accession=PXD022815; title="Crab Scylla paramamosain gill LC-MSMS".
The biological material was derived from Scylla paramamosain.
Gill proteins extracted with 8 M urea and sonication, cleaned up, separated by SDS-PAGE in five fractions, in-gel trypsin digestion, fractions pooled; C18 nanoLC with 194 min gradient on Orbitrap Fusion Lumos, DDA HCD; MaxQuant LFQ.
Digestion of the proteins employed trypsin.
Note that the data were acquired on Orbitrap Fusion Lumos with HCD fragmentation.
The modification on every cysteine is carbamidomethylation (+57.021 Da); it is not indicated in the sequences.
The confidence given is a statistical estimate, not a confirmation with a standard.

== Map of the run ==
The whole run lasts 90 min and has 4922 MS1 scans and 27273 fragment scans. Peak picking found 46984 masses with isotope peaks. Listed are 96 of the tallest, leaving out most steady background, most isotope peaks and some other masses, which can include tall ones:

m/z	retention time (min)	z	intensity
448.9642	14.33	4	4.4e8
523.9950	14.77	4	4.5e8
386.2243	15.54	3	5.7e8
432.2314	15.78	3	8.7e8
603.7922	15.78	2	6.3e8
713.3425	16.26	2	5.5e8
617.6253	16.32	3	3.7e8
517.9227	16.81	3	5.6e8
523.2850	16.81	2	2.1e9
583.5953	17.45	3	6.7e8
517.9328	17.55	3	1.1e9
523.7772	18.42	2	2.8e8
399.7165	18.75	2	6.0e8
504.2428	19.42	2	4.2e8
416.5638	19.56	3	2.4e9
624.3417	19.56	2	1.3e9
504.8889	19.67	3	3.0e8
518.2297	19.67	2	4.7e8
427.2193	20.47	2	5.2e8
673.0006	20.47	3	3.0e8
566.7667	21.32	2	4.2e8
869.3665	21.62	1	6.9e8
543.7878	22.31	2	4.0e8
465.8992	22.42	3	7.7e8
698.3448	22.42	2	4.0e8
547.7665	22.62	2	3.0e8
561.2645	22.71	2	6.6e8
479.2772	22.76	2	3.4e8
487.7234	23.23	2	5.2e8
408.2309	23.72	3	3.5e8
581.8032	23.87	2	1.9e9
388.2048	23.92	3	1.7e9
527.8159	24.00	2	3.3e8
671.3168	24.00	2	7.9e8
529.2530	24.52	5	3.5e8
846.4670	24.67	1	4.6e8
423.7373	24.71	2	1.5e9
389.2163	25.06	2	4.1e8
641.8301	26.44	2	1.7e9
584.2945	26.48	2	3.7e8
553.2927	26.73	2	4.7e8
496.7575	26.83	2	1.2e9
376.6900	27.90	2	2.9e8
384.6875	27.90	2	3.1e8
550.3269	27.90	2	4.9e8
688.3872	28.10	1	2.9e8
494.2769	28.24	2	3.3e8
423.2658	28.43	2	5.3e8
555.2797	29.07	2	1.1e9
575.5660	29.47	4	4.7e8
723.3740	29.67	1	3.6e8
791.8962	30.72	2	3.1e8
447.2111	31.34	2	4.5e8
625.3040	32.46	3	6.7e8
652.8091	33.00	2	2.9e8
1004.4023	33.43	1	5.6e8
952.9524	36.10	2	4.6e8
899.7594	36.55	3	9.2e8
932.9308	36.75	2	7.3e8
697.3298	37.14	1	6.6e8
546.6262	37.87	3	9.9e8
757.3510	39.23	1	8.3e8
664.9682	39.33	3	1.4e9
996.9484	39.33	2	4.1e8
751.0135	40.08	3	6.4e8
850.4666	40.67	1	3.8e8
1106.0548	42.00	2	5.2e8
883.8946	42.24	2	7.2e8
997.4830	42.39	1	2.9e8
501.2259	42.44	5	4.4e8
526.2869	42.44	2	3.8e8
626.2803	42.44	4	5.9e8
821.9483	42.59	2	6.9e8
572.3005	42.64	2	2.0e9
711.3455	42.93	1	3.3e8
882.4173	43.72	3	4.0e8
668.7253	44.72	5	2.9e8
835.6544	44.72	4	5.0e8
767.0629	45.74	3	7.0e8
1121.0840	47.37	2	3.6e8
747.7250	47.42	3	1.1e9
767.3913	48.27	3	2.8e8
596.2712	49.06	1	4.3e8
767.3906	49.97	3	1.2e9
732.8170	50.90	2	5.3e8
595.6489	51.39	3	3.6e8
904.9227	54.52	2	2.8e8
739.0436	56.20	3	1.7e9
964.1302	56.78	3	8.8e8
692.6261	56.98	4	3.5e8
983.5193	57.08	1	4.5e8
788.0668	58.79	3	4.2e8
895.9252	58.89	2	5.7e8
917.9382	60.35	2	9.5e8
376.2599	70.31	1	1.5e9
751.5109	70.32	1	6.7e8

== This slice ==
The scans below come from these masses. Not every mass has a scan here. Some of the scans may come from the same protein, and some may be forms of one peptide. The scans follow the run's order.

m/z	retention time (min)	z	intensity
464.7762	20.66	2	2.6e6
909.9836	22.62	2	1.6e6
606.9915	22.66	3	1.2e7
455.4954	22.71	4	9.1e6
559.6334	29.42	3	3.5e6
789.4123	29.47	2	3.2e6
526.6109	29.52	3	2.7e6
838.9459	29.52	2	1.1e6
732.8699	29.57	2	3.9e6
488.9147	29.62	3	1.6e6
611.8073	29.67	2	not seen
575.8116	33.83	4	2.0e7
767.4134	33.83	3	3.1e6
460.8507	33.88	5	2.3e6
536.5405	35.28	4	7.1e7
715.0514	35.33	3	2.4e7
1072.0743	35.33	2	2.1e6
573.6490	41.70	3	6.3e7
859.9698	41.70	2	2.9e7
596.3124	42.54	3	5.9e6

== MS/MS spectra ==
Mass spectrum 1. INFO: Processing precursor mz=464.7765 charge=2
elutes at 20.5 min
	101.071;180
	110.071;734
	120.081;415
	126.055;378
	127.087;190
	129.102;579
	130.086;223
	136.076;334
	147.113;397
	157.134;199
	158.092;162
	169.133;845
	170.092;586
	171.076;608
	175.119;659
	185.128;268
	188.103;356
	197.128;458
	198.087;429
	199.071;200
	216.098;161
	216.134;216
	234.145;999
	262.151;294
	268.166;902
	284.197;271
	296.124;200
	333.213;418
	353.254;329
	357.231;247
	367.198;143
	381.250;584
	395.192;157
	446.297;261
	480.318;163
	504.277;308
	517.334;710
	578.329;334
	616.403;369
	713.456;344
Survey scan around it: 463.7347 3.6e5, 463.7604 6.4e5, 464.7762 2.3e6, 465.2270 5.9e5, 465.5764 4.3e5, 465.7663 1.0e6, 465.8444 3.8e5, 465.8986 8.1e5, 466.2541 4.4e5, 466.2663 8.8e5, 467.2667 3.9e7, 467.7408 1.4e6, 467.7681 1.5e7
First choice: QSPVALVSK, 0.99
Protein: Alpha-carbonic anhydrase domain-containing protein (O3P69_006337, A0AAW0U5N0)
Fragment matches:
	101.071;180 <a1>
	110.071;734 <none>
	120.081;415 <none>
	126.055;378 <none>
	127.087;190 <none>
	129.102;579 <y1-H2O>
	130.086;223 <y1-NH3>
	136.076;334 <none>
	147.113;397 <y1>
	157.134;199 <none>
	158.092;162 <none>
	169.133;845 <none>
	170.092;586 <none>
	171.076;608 <none>
	175.119;659 <none>
	185.128;268 <none>
	188.103;356 <a2>
	197.128;458 <none>
	198.087;429 <b2-H2O>
	199.071;200 <b2-NH3>
	216.098;161 <b2>
	216.134;216 <y2-H2O>
	234.145;999 <y2>
	262.151;294 <none>
	268.166;902 <int PVA>
	284.197;271 <int VAL>
	296.124;200 <b3-NH3>
	333.213;418 <y3>
	353.254;329 <none>
	357.231;247 <y7(2+)>
	367.198;143 <none>
	381.250;584 <int PVAL>
	395.192;157 <b4-NH3>
	446.297;261 <y4>
	480.318;163 <int PVALV>
	504.277;308 <none>
	517.334;710 <y5>
	578.329;334 <b6-H2O>
	616.403;369 <y6>
	713.456;344 <y7>

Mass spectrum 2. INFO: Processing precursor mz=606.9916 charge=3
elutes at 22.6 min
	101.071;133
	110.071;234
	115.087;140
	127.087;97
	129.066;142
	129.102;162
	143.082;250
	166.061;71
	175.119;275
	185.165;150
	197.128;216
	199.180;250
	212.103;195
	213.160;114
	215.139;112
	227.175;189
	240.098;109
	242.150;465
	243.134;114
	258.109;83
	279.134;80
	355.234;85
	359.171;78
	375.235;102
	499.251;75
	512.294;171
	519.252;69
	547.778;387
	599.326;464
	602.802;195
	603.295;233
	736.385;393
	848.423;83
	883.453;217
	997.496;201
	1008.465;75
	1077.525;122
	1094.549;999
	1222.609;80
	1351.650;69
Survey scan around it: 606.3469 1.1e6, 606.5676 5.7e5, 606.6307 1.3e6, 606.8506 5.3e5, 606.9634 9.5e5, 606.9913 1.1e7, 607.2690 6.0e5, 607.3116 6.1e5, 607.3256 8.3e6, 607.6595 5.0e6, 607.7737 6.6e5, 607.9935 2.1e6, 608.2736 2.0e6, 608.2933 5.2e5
First choice: AAVLLEQPNFHSHTVR, 0.99
Protein: Tyrosinase copper-binding domain-containing protein (O3P69_004988, A0AAW0UDF1)
Fragment matches:
	101.071;133 <Q immonium>
	110.071;234 <H immonium>
	115.087;140 <a2>
	127.087;97 <none>
	129.066;142 <none>
	129.102;162 <none>
	143.082;250 <b2>
	166.061;71 <none>
	175.119;275 <y1>
	185.165;150 <int VL-CO>
	197.128;216 <none>
	199.180;250 <int LL-CO>
	212.103;195 <int PN>
	213.160;114 <int VL>
	215.139;112 <int LE-CO>
	227.175;189 <int LL>
	240.098;109 <int EQ-H2O>
	242.150;465 <b3>
	243.134;114 <int LE>
	258.109;83 <int EQ>
	279.134;80 <none>
	355.234;85 <b4>
	359.171;78 <int PNF>
	375.235;102 <y3>
	499.251;75 <y8(2+)>
	512.294;171 <y4>
	519.252;69 <none>
	547.778;387 <y9(2+)>
	599.326;464 <y5>
	602.802;195 <y10-H2O(2+)>
	603.295;233 <y10-NH3(2+)>
	736.385;393 <y6>
	848.423;83 <none>
	883.453;217 <y7>
	997.496;201 <y8>
	1008.465;75 <none>
	1077.525;122 <y9-NH3>
	1094.549;999 <y9>
	1222.609;80 <y10>
	1351.650;69 <y11>

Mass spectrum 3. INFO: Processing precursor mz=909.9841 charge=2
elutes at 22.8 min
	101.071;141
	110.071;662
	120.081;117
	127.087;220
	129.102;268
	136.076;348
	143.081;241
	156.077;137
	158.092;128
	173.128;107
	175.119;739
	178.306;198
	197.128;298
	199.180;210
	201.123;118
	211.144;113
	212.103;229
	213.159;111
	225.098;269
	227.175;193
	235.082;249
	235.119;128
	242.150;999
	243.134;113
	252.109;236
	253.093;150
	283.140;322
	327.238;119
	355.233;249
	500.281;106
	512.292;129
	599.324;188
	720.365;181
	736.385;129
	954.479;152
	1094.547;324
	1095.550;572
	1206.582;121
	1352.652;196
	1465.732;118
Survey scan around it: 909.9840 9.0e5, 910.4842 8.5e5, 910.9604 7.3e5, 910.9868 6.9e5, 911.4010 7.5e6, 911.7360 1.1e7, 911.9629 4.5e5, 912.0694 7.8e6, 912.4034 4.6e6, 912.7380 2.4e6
The same neutral mass as scan 2, in a different charge state and at about the same time. The peaks in common include scan 2's b2, b3, b4, y1, y4, y5, y6 and y9.
First choice: AAVLLEQPNFHSHTVR, 0.99
Protein: Tyrosinase copper-binding domain-containing protein (O3P69_004988, A0AAW0UDF1)
Fragment matches:
	101.071;141 <Q immonium>
	110.071;662 <H immonium>
	120.081;117 <F immonium>
	127.087;220 <none>
	129.102;268 <none>
	136.076;348 <none>
	143.081;241 <b2>
	156.077;137 <none>
	158.092;128 <y1-NH3>
	173.128;107 <int TV-CO>
	175.119;739 <y1>
	178.306;198 <none>
	197.128;298 <none>
	199.180;210 <int LL-CO>
	201.123;118 <int TV>
	211.144;113 <none>
	212.103;229 <int PN>
	213.159;111 <int VL>
	225.098;269 <int HS>
	227.175;193 <int LL>
	235.082;249 <none>
	235.119;128 <none>
	242.150;999 <b3>
	243.134;113 <int LE>
	252.109;236 <none>
	253.093;150 <none>
	283.140;322 <none>
	327.238;119 <a4>
	355.233;249 <b4>
	500.281;106 <none>
	512.292;129 <y4>
	599.324;188 <y5>
	720.365;181 <none>
	736.385;129 <y6>
	954.479;152 <none>
	1094.547;324 <y9>
	1095.550;572 <none>
	1206.582;121 <none>
	1352.652;196 <none>
	1465.732;118 <none>

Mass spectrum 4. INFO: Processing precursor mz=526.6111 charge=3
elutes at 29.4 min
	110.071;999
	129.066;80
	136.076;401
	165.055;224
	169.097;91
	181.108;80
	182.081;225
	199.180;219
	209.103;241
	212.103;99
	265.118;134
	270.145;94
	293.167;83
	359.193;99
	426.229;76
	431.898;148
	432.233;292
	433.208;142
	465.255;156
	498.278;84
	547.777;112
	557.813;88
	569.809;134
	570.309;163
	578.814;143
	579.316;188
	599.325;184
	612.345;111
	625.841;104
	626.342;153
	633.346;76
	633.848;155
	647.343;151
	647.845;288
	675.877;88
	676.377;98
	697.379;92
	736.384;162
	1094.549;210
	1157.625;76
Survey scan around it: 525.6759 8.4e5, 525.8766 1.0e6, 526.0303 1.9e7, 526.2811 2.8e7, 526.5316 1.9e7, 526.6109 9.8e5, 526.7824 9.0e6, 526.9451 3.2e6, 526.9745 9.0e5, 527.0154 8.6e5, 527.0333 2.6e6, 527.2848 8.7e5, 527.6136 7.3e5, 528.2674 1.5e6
Compared with scan 2, the neutral mass is about 241.14 Da lighter. Recurring here: that scan's y5, y6, y9 and y9(2+).
First choice: LLEQPNFHSHTVR, 0.65; alternatively none of these, 0.35
Protein: Tyrosinase copper-binding domain-containing protein (O3P69_004988, A0AAW0UDF1), if the peptide is right
Fragment matches:
	110.071;999 <H immonium>
	129.066;80 <none>
	136.076;401 <none>
	165.055;224 <none>
	169.097;91 <none>
	181.108;80 <none>
	182.081;225 <none>
	199.180;219 <a2>
	209.103;241 <none>
	212.103;99 <none>
	265.118;134 <none>
	270.145;94 <none>
	293.167;83 <none>
	359.193;99 <none>
	426.229;76 <none>
	431.898;148 <none>
	432.233;292 <none>
	433.208;142 <none>
	465.255;156 <none>
	498.278;84 <none>
	547.777;112 <y9(2+)>
	557.813;88 <none>
	569.809;134 <none>
	570.309;163 <none>
	578.814;143 <none>
	579.316;188 <none>
	599.325;184 <y5>
	612.345;111 <none>
	625.841;104 <none>
	626.342;153 <none>
	633.346;76 <none>
	633.848;155 <none>
	647.343;151 <none>
	647.845;288 <none>
	675.877;88 <none>
	676.377;98 <none>
	697.379;92 <none>
	736.384;162 <y6>
	1094.549;210 <y9>
	1157.625;76 <none>

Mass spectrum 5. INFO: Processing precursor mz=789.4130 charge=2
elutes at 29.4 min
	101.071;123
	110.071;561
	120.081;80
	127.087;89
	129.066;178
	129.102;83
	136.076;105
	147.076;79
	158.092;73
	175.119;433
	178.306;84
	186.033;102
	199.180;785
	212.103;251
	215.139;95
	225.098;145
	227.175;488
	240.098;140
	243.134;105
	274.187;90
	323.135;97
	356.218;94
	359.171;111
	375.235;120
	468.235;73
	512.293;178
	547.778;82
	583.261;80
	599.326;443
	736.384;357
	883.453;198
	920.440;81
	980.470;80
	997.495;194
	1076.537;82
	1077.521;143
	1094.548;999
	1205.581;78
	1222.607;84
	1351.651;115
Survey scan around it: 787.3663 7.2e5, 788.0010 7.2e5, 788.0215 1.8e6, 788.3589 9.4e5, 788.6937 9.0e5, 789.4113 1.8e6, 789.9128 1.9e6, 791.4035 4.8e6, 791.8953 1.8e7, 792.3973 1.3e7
Relative to scan 2, the neutral mass is about 241.14 Da lighter. Recurring here: that scan's y5, y6, y7, y8, y9, y9(2+), y10 and y11.
First choice: LLEQPNFHSHTVR, 0.99
Protein: Tyrosinase copper-binding domain-containing protein (O3P69_004988, A0AAW0UDF1)
Fragment matches:
	101.071;123 <Q immonium>
	110.071;561 <H immonium>
	120.081;80 <F immonium>
	127.087;89 <none>
	129.066;178 <none>
	129.102;83 <none>
	136.076;105 <none>
	147.076;79 <none>
	158.092;73 <y1-NH3>
	175.119;433 <y1>
	178.306;84 <none>
	186.033;102 <none>
	199.180;785 <a2>
	212.103;251 <int PN>
	215.139;95 <int LE-CO>
	225.098;145 <int HS>
	227.175;488 <b2>
	240.098;140 <none>
	243.134;105 <int LE>
	274.187;90 <y2>
	323.135;97 <none>
	356.218;94 <b3>
	359.171;111 <int PNF>
	375.235;120 <y3>
	468.235;73 <none>
	512.293;178 <y4>
	547.778;82 <y9(2+)>
	583.261;80 <int PNFHS>
	599.326;443 <y5>
	736.384;357 <y6>
	883.453;198 <y7>
	920.440;81 <none>
	980.470;80 <y8-NH3>
	997.495;194 <y8>
	1076.537;82 <y9-H2O>
	1077.521;143 <y9-NH3>
	1094.548;999 <y9>
	1205.581;78 <y10-NH3>
	1222.607;84 <y10>
	1351.651;115 <y11>

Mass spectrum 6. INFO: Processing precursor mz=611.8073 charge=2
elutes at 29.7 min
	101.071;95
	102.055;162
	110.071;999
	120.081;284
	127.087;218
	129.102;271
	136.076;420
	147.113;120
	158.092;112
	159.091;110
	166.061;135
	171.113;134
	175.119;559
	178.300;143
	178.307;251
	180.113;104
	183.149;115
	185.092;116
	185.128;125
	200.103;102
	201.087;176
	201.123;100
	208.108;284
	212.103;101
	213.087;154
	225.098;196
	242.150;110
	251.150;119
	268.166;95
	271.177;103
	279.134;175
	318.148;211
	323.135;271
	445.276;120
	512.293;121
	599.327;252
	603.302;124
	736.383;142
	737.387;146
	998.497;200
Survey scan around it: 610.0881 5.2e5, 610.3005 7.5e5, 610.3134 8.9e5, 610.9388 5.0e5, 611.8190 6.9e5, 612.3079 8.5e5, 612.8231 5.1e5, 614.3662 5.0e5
Relative to scan 5, the neutral mass is about 355.21 Da lighter. The peaks in common include that scan's y1, y4, y5 and y6.
First choice: QPNFHSHTVR, 0.85; alternatively none of these, 0.15
Protein: Tyrosinase copper-binding domain-containing protein (O3P69_004988, A0AAW0UDF1)
Fragment matches:
	101.071;95 <a1>
	102.055;162 <none>
	110.071;999 <H immonium>
	120.081;284 <F immonium>
	127.087;218 <none>
	129.102;271 <none>
	136.076;420 <none>
	147.113;120 <none>
	158.092;112 <y1-NH3>
	159.091;110 <none>
	166.061;135 <none>
	171.113;134 <none>
	175.119;559 <y1>
	178.300;143 <none>
	178.307;251 <none>
	180.113;104 <none>
	183.149;115 <none>
	185.092;116 <none>
	185.128;125 <none>
	200.103;102 <none>
	201.087;176 <none>
	201.123;100 <int TV>
	208.108;284 <b2-H2O>
	212.103;101 <int PN>
	213.087;154 <none>
	225.098;196 <int HS>
	242.150;110 <none>
	251.150;119 <none>
	268.166;95 <none>
	271.177;103 <none>
	279.134;175 <none>
	318.148;211 <none>
	323.135;271 <b3-NH3>
	445.276;120 <none>
	512.293;121 <y4>
	599.327;252 <y5>
	603.302;124 <parent-NH3(2+)>
	736.383;142 <y6>
	737.387;146 <none>
	998.497;200 <none>

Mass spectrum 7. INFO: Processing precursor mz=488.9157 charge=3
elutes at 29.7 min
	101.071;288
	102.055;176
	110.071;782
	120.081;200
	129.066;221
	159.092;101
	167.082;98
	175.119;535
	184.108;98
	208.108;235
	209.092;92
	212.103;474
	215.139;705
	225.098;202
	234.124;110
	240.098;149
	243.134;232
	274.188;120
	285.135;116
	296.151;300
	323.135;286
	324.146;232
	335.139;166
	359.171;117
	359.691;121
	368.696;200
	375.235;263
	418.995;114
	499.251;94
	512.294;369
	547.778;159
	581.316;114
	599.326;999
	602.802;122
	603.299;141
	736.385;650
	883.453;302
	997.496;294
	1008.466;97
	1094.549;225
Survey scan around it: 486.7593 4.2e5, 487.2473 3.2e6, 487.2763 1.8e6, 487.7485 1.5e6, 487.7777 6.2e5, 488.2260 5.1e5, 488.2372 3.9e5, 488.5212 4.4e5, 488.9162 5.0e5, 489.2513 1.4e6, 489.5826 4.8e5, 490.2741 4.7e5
Compared with scan 5, this peptide measures about 113.09 Da lighter. Shared peaks include scan 5's y3, y4, y5, y6, y7, y8, y9 and y9(2+). Shifted by that mass: that scan's b3 to 243.134 (b2 here).
First choice: LEQPNFHSHTVR, 0.99
Protein: Tyrosinase copper-binding domain-containing protein (O3P69_004988, A0AAW0UDF1)
Fragment matches:
	101.071;288 <Q immonium>
	102.055;176 <E immonium>
	110.071;782 <H immonium>
	120.081;200 <F immonium>
	129.066;221 <none>
	159.092;101 <none>
	167.082;98 <none>
	175.119;535 <y1>
	184.108;98 <int PN-CO>
	208.108;235 <none>
	209.092;92 <none>
	212.103;474 <int PN>
	215.139;705 <a2>
	225.098;202 <int HS>
	234.124;110 <none>
	240.098;149 <none>
	243.134;232 <b2>
	274.188;120 <y2>
	285.135;116 <int FH>
	296.151;300 <none>
	323.135;286 <none>
	324.146;232 <none>
	335.139;166 <none>
	359.171;117 <int PNF>
	359.691;121 <y6-H2O(2+)>
	368.696;200 <y6(2+)>
	375.235;263 <y3>
	418.995;114 <none>
	499.251;94 <y8(2+)>
	512.294;369 <y4>
	547.778;159 <y9(2+)>
	581.316;114 <y5-H2O>
	599.326;999 <y5>
	602.802;122 <y10-H2O(2+)>
	603.299;141 <y10-NH3(2+)>
	736.385;650 <y6>
	883.453;302 <y7>
	997.496;294 <y8>
	1008.466;97 <none>
	1094.549;225 <y9>

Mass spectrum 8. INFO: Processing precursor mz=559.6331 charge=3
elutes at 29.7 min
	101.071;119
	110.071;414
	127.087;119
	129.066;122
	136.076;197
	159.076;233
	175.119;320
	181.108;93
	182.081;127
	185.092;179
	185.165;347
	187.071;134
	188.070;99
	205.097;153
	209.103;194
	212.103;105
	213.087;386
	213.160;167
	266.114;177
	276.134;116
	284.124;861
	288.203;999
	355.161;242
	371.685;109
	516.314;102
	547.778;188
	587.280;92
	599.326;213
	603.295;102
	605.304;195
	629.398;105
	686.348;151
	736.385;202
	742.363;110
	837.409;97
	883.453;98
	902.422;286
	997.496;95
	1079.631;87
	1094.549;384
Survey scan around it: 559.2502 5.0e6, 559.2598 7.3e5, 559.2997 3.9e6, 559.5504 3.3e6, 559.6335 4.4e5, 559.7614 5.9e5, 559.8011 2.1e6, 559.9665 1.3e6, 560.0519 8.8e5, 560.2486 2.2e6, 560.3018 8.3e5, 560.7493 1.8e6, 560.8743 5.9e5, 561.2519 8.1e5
Relative to scan 5, the neutral mass is about 99.07 Da heavier. Shared peaks include that scan's y1, y5, y6, y7, y8, y9 and y9(2+).
First choice: VLLEQPNFHSHTVR, 0.99
Protein: Tyrosinase copper-binding domain-containing protein (O3P69_004988, A0AAW0UDF1)
Fragment matches:
	101.071;119 <Q immonium>
	110.071;414 <H immonium>
	127.087;119 <none>
	129.066;122 <none>
	136.076;197 <none>
	159.076;233 <none>
	175.119;320 <y1>
	181.108;93 <none>
	182.081;127 <none>
	185.092;179 <none>
	185.165;347 <a2>
	187.071;134 <none>
	188.070;99 <none>
	205.097;153 <none>
	209.103;194 <none>
	212.103;105 <none>
	213.087;386 <none>
	213.160;167 <b2>
	266.114;177 <none>
	276.134;116 <none>
	284.124;861 <none>
	288.203;999 <none>
	355.161;242 <int EQP>
	371.685;109 <none>
	516.314;102 <none>
	547.778;188 <y9(2+)>
	587.280;92 <none>
	599.326;213 <y5>
	603.295;102 <y10-NH3(2+)>
	605.304;195 <none>
	629.398;105 <none>
	686.348;151 <none>
	736.385;202 <y6>
	742.363;110 <none>
	837.409;97 <none>
	883.453;98 <y7>
	902.422;286 <none>
	997.496;95 <y8>
	1079.631;87 <none>
	1094.549;384 <y9>

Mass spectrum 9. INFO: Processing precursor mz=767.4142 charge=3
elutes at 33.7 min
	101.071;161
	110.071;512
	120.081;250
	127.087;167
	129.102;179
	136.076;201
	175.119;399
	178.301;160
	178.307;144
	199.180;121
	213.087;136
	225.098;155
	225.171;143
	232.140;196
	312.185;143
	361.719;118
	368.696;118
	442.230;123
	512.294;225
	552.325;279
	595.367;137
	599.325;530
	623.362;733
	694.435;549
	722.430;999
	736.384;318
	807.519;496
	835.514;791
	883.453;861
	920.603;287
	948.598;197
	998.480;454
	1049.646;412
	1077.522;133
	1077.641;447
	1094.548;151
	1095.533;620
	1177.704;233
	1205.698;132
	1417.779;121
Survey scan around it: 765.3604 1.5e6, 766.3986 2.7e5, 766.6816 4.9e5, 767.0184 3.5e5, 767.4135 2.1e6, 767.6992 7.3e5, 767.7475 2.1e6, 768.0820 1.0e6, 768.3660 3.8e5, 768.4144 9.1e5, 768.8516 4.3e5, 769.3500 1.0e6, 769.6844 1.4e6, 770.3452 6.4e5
Relative to scan 3, the neutral mass is about 481.27 Da heavier. The peaks in common include scan 3's y1, y4, y5 and y6.
First choice: RIPNAAVLLEQPN[Deamidated]FHSHTVR, 0.99
Protein: Tyrosinase copper-binding domain-containing protein (O3P69_004988, A0AAW0UDF1)
Fragment matches:
	101.071;161 <Q immonium>
	110.071;512 <H immonium>
	120.081;250 <F immonium>
	127.087;167 <b2-NH3(2+)>
	129.102;179 <none>
	136.076;201 <none>
	175.119;399 <y1>
	178.301;160 <none>
	178.307;144 <none>
	199.180;121 <none>
	213.087;136 <int PN[Deamidated]>
	225.098;155 <int HS>
	225.171;143 <none>
	232.140;196 <b4-H2O(2+)>
	312.185;143 <b6(2+)>
	361.719;118 <b7(2+)>
	368.696;118 <y6(2+)>
	442.230;123 <y7(2+)>
	512.294;225 <y4>
	552.325;279 <b5>
	595.367;137 <a6>
	599.325;530 <y5>
	623.362;733 <b6>
	694.435;549 <a7>
	722.430;999 <b7>
	736.384;318 <y6>
	807.519;496 <a8>
	835.514;791 <b8>
	883.453;861 <y7>
	920.603;287 <a9>
	948.598;197 <b9>
	998.480;454 <y8>
	1049.646;412 <a10>
	1077.522;133 <y9-H2O>
	1077.641;447 <b10>
	1094.548;151 <none>
	1095.533;620 <y9>
	1177.704;233 <a11>
	1205.698;132 <b11>
	1417.779;121 <b13>

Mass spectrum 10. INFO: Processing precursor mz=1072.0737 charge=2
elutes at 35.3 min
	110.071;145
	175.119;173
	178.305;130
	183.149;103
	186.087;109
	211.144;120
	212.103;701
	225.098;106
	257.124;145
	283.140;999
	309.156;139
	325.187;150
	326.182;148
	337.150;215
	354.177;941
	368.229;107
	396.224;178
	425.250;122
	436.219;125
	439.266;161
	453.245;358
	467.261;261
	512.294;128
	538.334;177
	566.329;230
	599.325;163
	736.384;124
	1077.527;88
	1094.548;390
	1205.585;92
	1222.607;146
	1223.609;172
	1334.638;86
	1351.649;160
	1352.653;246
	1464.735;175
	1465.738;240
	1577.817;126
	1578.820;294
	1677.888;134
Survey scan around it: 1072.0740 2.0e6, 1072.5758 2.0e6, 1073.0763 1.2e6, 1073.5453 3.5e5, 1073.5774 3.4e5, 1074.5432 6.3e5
Compared with scan 3, the neutral mass is about 324.18 Da heavier. Recurring here: that scan's y1, y4, y5, y6 and y9. Moved by the same mass: that scan's b2 to 467.261 (b5 here), b3 to 566.329 (b6 here).
First choice: IPNAAVLLEQPNFHSHTVR, 0.99
Protein: Tyrosinase copper-binding domain-containing protein (O3P69_004988, A0AAW0UDF1)
Fragment matches:
	110.071;145 <H immonium>
	175.119;173 <y1>
	178.305;130 <none>
	183.149;103 <a2>
	186.087;109 <none>
	211.144;120 <b2>
	212.103;701 <none>
	225.098;106 <none>
	257.124;145 <int NAA>
	283.140;999 <int PNA>
	309.156;139 <none>
	325.187;150 <b3>
	326.182;148 <none>
	337.150;215 <none>
	354.177;941 <int PNAA>
	368.229;107 <a4>
	396.224;178 <b4>
	425.250;122 <none>
	436.219;125 <none>
	439.266;161 <a5>
	453.245;358 <int PNAAV>
	467.261;261 <b5>
	512.294;128 <y4>
	538.334;177 <a6>
	566.329;230 <b6>
	599.325;163 <y5>
	736.384;124 <y6>
	1077.527;88 <y9-NH3>
	1094.548;390 <y9>
	1205.585;92 <y10-NH3>
	1222.607;146 <y10>
	1223.609;172 <y10 isotope>
	1334.638;86 <none>
	1351.649;160 <y11>
	1352.653;246 <y11 isotope>
	1464.735;175 <y12>
	1465.738;240 <y12 isotope>
	1577.817;126 <y13>
	1578.820;294 <none>
	1677.888;134 <none>

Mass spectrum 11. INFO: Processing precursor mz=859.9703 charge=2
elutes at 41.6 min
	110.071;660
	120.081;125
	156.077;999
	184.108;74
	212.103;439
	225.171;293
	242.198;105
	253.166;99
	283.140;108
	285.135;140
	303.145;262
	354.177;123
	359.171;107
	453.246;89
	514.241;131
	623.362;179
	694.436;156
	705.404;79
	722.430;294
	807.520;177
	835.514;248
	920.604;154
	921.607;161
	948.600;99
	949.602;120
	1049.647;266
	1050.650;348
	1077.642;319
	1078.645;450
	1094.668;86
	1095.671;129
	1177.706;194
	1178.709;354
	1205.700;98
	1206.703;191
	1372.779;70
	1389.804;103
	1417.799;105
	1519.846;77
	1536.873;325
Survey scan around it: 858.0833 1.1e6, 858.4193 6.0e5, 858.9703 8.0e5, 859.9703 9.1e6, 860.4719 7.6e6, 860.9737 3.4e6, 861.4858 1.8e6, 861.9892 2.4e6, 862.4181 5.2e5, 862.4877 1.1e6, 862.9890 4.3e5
Against scan 9, the neutral mass is about 581.29 Da lighter. The peaks in common include scan 9's b6, b7, b8, b9, b10 and b11. Moved by the same mass: scan 9's y9 to 514.241 (y4 here).
First choice: RIPNAAVLLEQPNFH, 0.99
Protein: Tyrosinase copper-binding domain-containing protein (O3P69_004988, A0AAW0UDF1)
Fragment matches:
	110.071;660 <H immonium>
	120.081;125 <F immonium>
	156.077;999 <y1>
	184.108;74 <int PN-CO>
	212.103;439 <int PN>
	225.171;293 <none>
	242.198;105 <a2>
	253.166;99 <b2-NH3>
	283.140;108 <int PNA>
	285.135;140 <y2-H2O>
	303.145;262 <y2>
	354.177;123 <int PNAA>
	359.171;107 <int PNF>
	453.246;89 <int PNAAV>
	514.241;131 <y4>
	623.362;179 <b6>
	694.436;156 <a7>
	705.404;79 <b7-NH3>
	722.430;294 <b7>
	807.520;177 <a8>
	835.514;248 <b8>
	920.604;154 <a9>
	921.607;161 <a9 isotope>
	948.600;99 <b9>
	949.602;120 <none>
	1049.647;266 <a10>
	1050.650;348 <a10 isotope>
	1077.642;319 <b10>
	1078.645;450 <none>
	1094.668;86 <none>
	1095.671;129 <none>
	1177.706;194 <a11>
	1178.709;354 <none>
	1205.700;98 <b11>
	1206.703;191 <none>
	1372.779;70 <none>
	1389.804;103 <none>
	1417.799;105 <none>
	1519.846;77 <none>
	1536.873;325 <none>

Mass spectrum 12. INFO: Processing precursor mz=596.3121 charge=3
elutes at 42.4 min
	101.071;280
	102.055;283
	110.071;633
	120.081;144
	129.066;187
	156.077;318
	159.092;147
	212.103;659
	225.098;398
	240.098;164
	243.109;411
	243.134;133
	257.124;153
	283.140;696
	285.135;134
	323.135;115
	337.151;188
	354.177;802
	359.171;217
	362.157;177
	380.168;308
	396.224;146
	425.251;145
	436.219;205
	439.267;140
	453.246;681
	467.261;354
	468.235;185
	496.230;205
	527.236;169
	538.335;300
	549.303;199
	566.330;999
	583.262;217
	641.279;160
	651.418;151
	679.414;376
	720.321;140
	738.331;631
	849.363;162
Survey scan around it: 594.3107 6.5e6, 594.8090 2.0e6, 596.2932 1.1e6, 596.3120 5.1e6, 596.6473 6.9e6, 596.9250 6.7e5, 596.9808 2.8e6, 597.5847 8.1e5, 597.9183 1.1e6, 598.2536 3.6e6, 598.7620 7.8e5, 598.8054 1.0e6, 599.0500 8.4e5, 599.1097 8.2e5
Against scan 10, the neutral mass is about 356.22 Da lighter. Recurring here: scan 10's b4, b5 and b6. Shifted by that mass: scan 10's y4 to 156.077 (y1 here), y5 to 243.109 (y2 here), y6 to 380.168 (y3 here), y9 to 738.331 (y6 here).
First choice: IPNAAVLLEQPNFHSH, 0.99
Protein: Tyrosinase copper-binding domain-containing protein (O3P69_004988, A0AAW0UDF1)
Fragment matches:
	101.071;280 <Q immonium>
	102.055;283 <E immonium>
	110.071;633 <H immonium>
	120.081;144 <F immonium>
	129.066;187 <none>
	156.077;318 <y1>
	159.092;147 <none>
	212.103;659 <int PN>
	225.098;398 <y2-H2O>
	240.098;164 <none>
	243.109;411 <y2>
	243.134;133 <int LE>
	257.124;153 <int NAA>
	283.140;696 <int PNA>
	285.135;134 <int FH>
	323.135;115 <none>
	337.151;188 <none>
	354.177;802 <int PNAA>
	359.171;217 <int PNF>
	362.157;177 <y3-H2O>
	380.168;308 <y3>
	396.224;146 <b4>
	425.251;145 <none>
	436.219;205 <none>
	439.267;140 <a5>
	453.246;681 <int PNAAV>
	467.261;354 <b5>
	468.235;185 <none>
	496.230;205 <int PNFH>
	527.236;169 <y4>
	538.335;300 <a6>
	549.303;199 <b6-NH3>
	566.330;999 <b6>
	583.262;217 <int PNFHS>
	641.279;160 <y5>
	651.418;151 <a7>
	679.414;376 <b7>
	720.321;140 <y6-H2O>
	738.331;631 <y6>
	849.363;162 <y7-NH3>

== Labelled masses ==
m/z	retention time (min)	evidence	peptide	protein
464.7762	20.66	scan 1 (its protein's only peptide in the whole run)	QSPVALVSK	Alpha-carbonic anhydrase domain-containing protein (A0AAW0U5N0) (rests on one peptide)
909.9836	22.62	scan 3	AAVLLEQPNFHSHTVR	Tyrosinase copper-binding domain-containing protein (A0AAW0UDF1)
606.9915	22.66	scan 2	AAVLLEQPNFHSHTVR	Tyrosinase copper-binding domain-containing protein (A0AAW0UDF1)
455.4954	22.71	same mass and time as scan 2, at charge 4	AAVLLEQPNFHSHTVR	Tyrosinase copper-binding domain-containing protein (A0AAW0UDF1)
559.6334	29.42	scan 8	VLLEQPNFHSHTVR	Tyrosinase copper-binding domain-containing protein (A0AAW0UDF1)
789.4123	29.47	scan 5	LLEQPNFHSHTVR	Tyrosinase copper-binding domain-containing protein (A0AAW0UDF1)
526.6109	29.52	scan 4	LLEQPNFHSHTVR (uncertain)	Tyrosinase copper-binding domain-containing protein (A0AAW0UDF1), if the peptide is right
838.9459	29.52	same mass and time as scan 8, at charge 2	VLLEQPNFHSHTVR	Tyrosinase copper-binding domain-containing protein (A0AAW0UDF1)
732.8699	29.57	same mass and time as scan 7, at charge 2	LEQPNFHSHTVR	Tyrosinase copper-binding domain-containing protein (A0AAW0UDF1)
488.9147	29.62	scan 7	LEQPNFHSHTVR	Tyrosinase copper-binding domain-containing protein (A0AAW0UDF1)
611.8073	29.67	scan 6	QPNFHSHTVR	Tyrosinase copper-binding domain-containing protein (A0AAW0UDF1)
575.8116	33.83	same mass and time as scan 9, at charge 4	RIPNAAVLLEQPN[Deamidated]FHSHTVR	Tyrosinase copper-binding domain-containing protein (A0AAW0UDF1)
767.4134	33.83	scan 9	RIPNAAVLLEQPN[Deamidated]FHSHTVR	Tyrosinase copper-binding domain-containing protein (A0AAW0UDF1)
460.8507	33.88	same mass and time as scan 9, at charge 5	RIPNAAVLLEQPN[Deamidated]FHSHTVR	Tyrosinase copper-binding domain-containing protein (A0AAW0UDF1)
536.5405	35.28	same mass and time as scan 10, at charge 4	IPNAAVLLEQPNFHSHTVR	Tyrosinase copper-binding domain-containing protein (A0AAW0UDF1)
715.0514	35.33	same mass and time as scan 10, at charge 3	IPNAAVLLEQPNFHSHTVR	Tyrosinase copper-binding domain-containing protein (A0AAW0UDF1)
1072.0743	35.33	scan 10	IPNAAVLLEQPNFHSHTVR	Tyrosinase copper-binding domain-containing protein (A0AAW0UDF1)
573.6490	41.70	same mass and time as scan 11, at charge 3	RIPNAAVLLEQPNFH	Tyrosinase copper-binding domain-containing protein (A0AAW0UDF1)
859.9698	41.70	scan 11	RIPNAAVLLEQPNFH	Tyrosinase copper-binding domain-containing protein (A0AAW0UDF1)
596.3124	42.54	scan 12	IPNAAVLLEQPNFHSH	Tyrosinase copper-binding domain-containing protein (A0AAW0UDF1)

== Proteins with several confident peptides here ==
- Scans 2, 3, 5, 6, 7, 8, 9, 10, 11 and 12: 9 peptides of Tyrosinase copper-binding domain-containing protein (O3P69_004988, A0AAW0UDF1). These scans cover residues 638-657 of its 834 residues. Scan 4 may belong here too.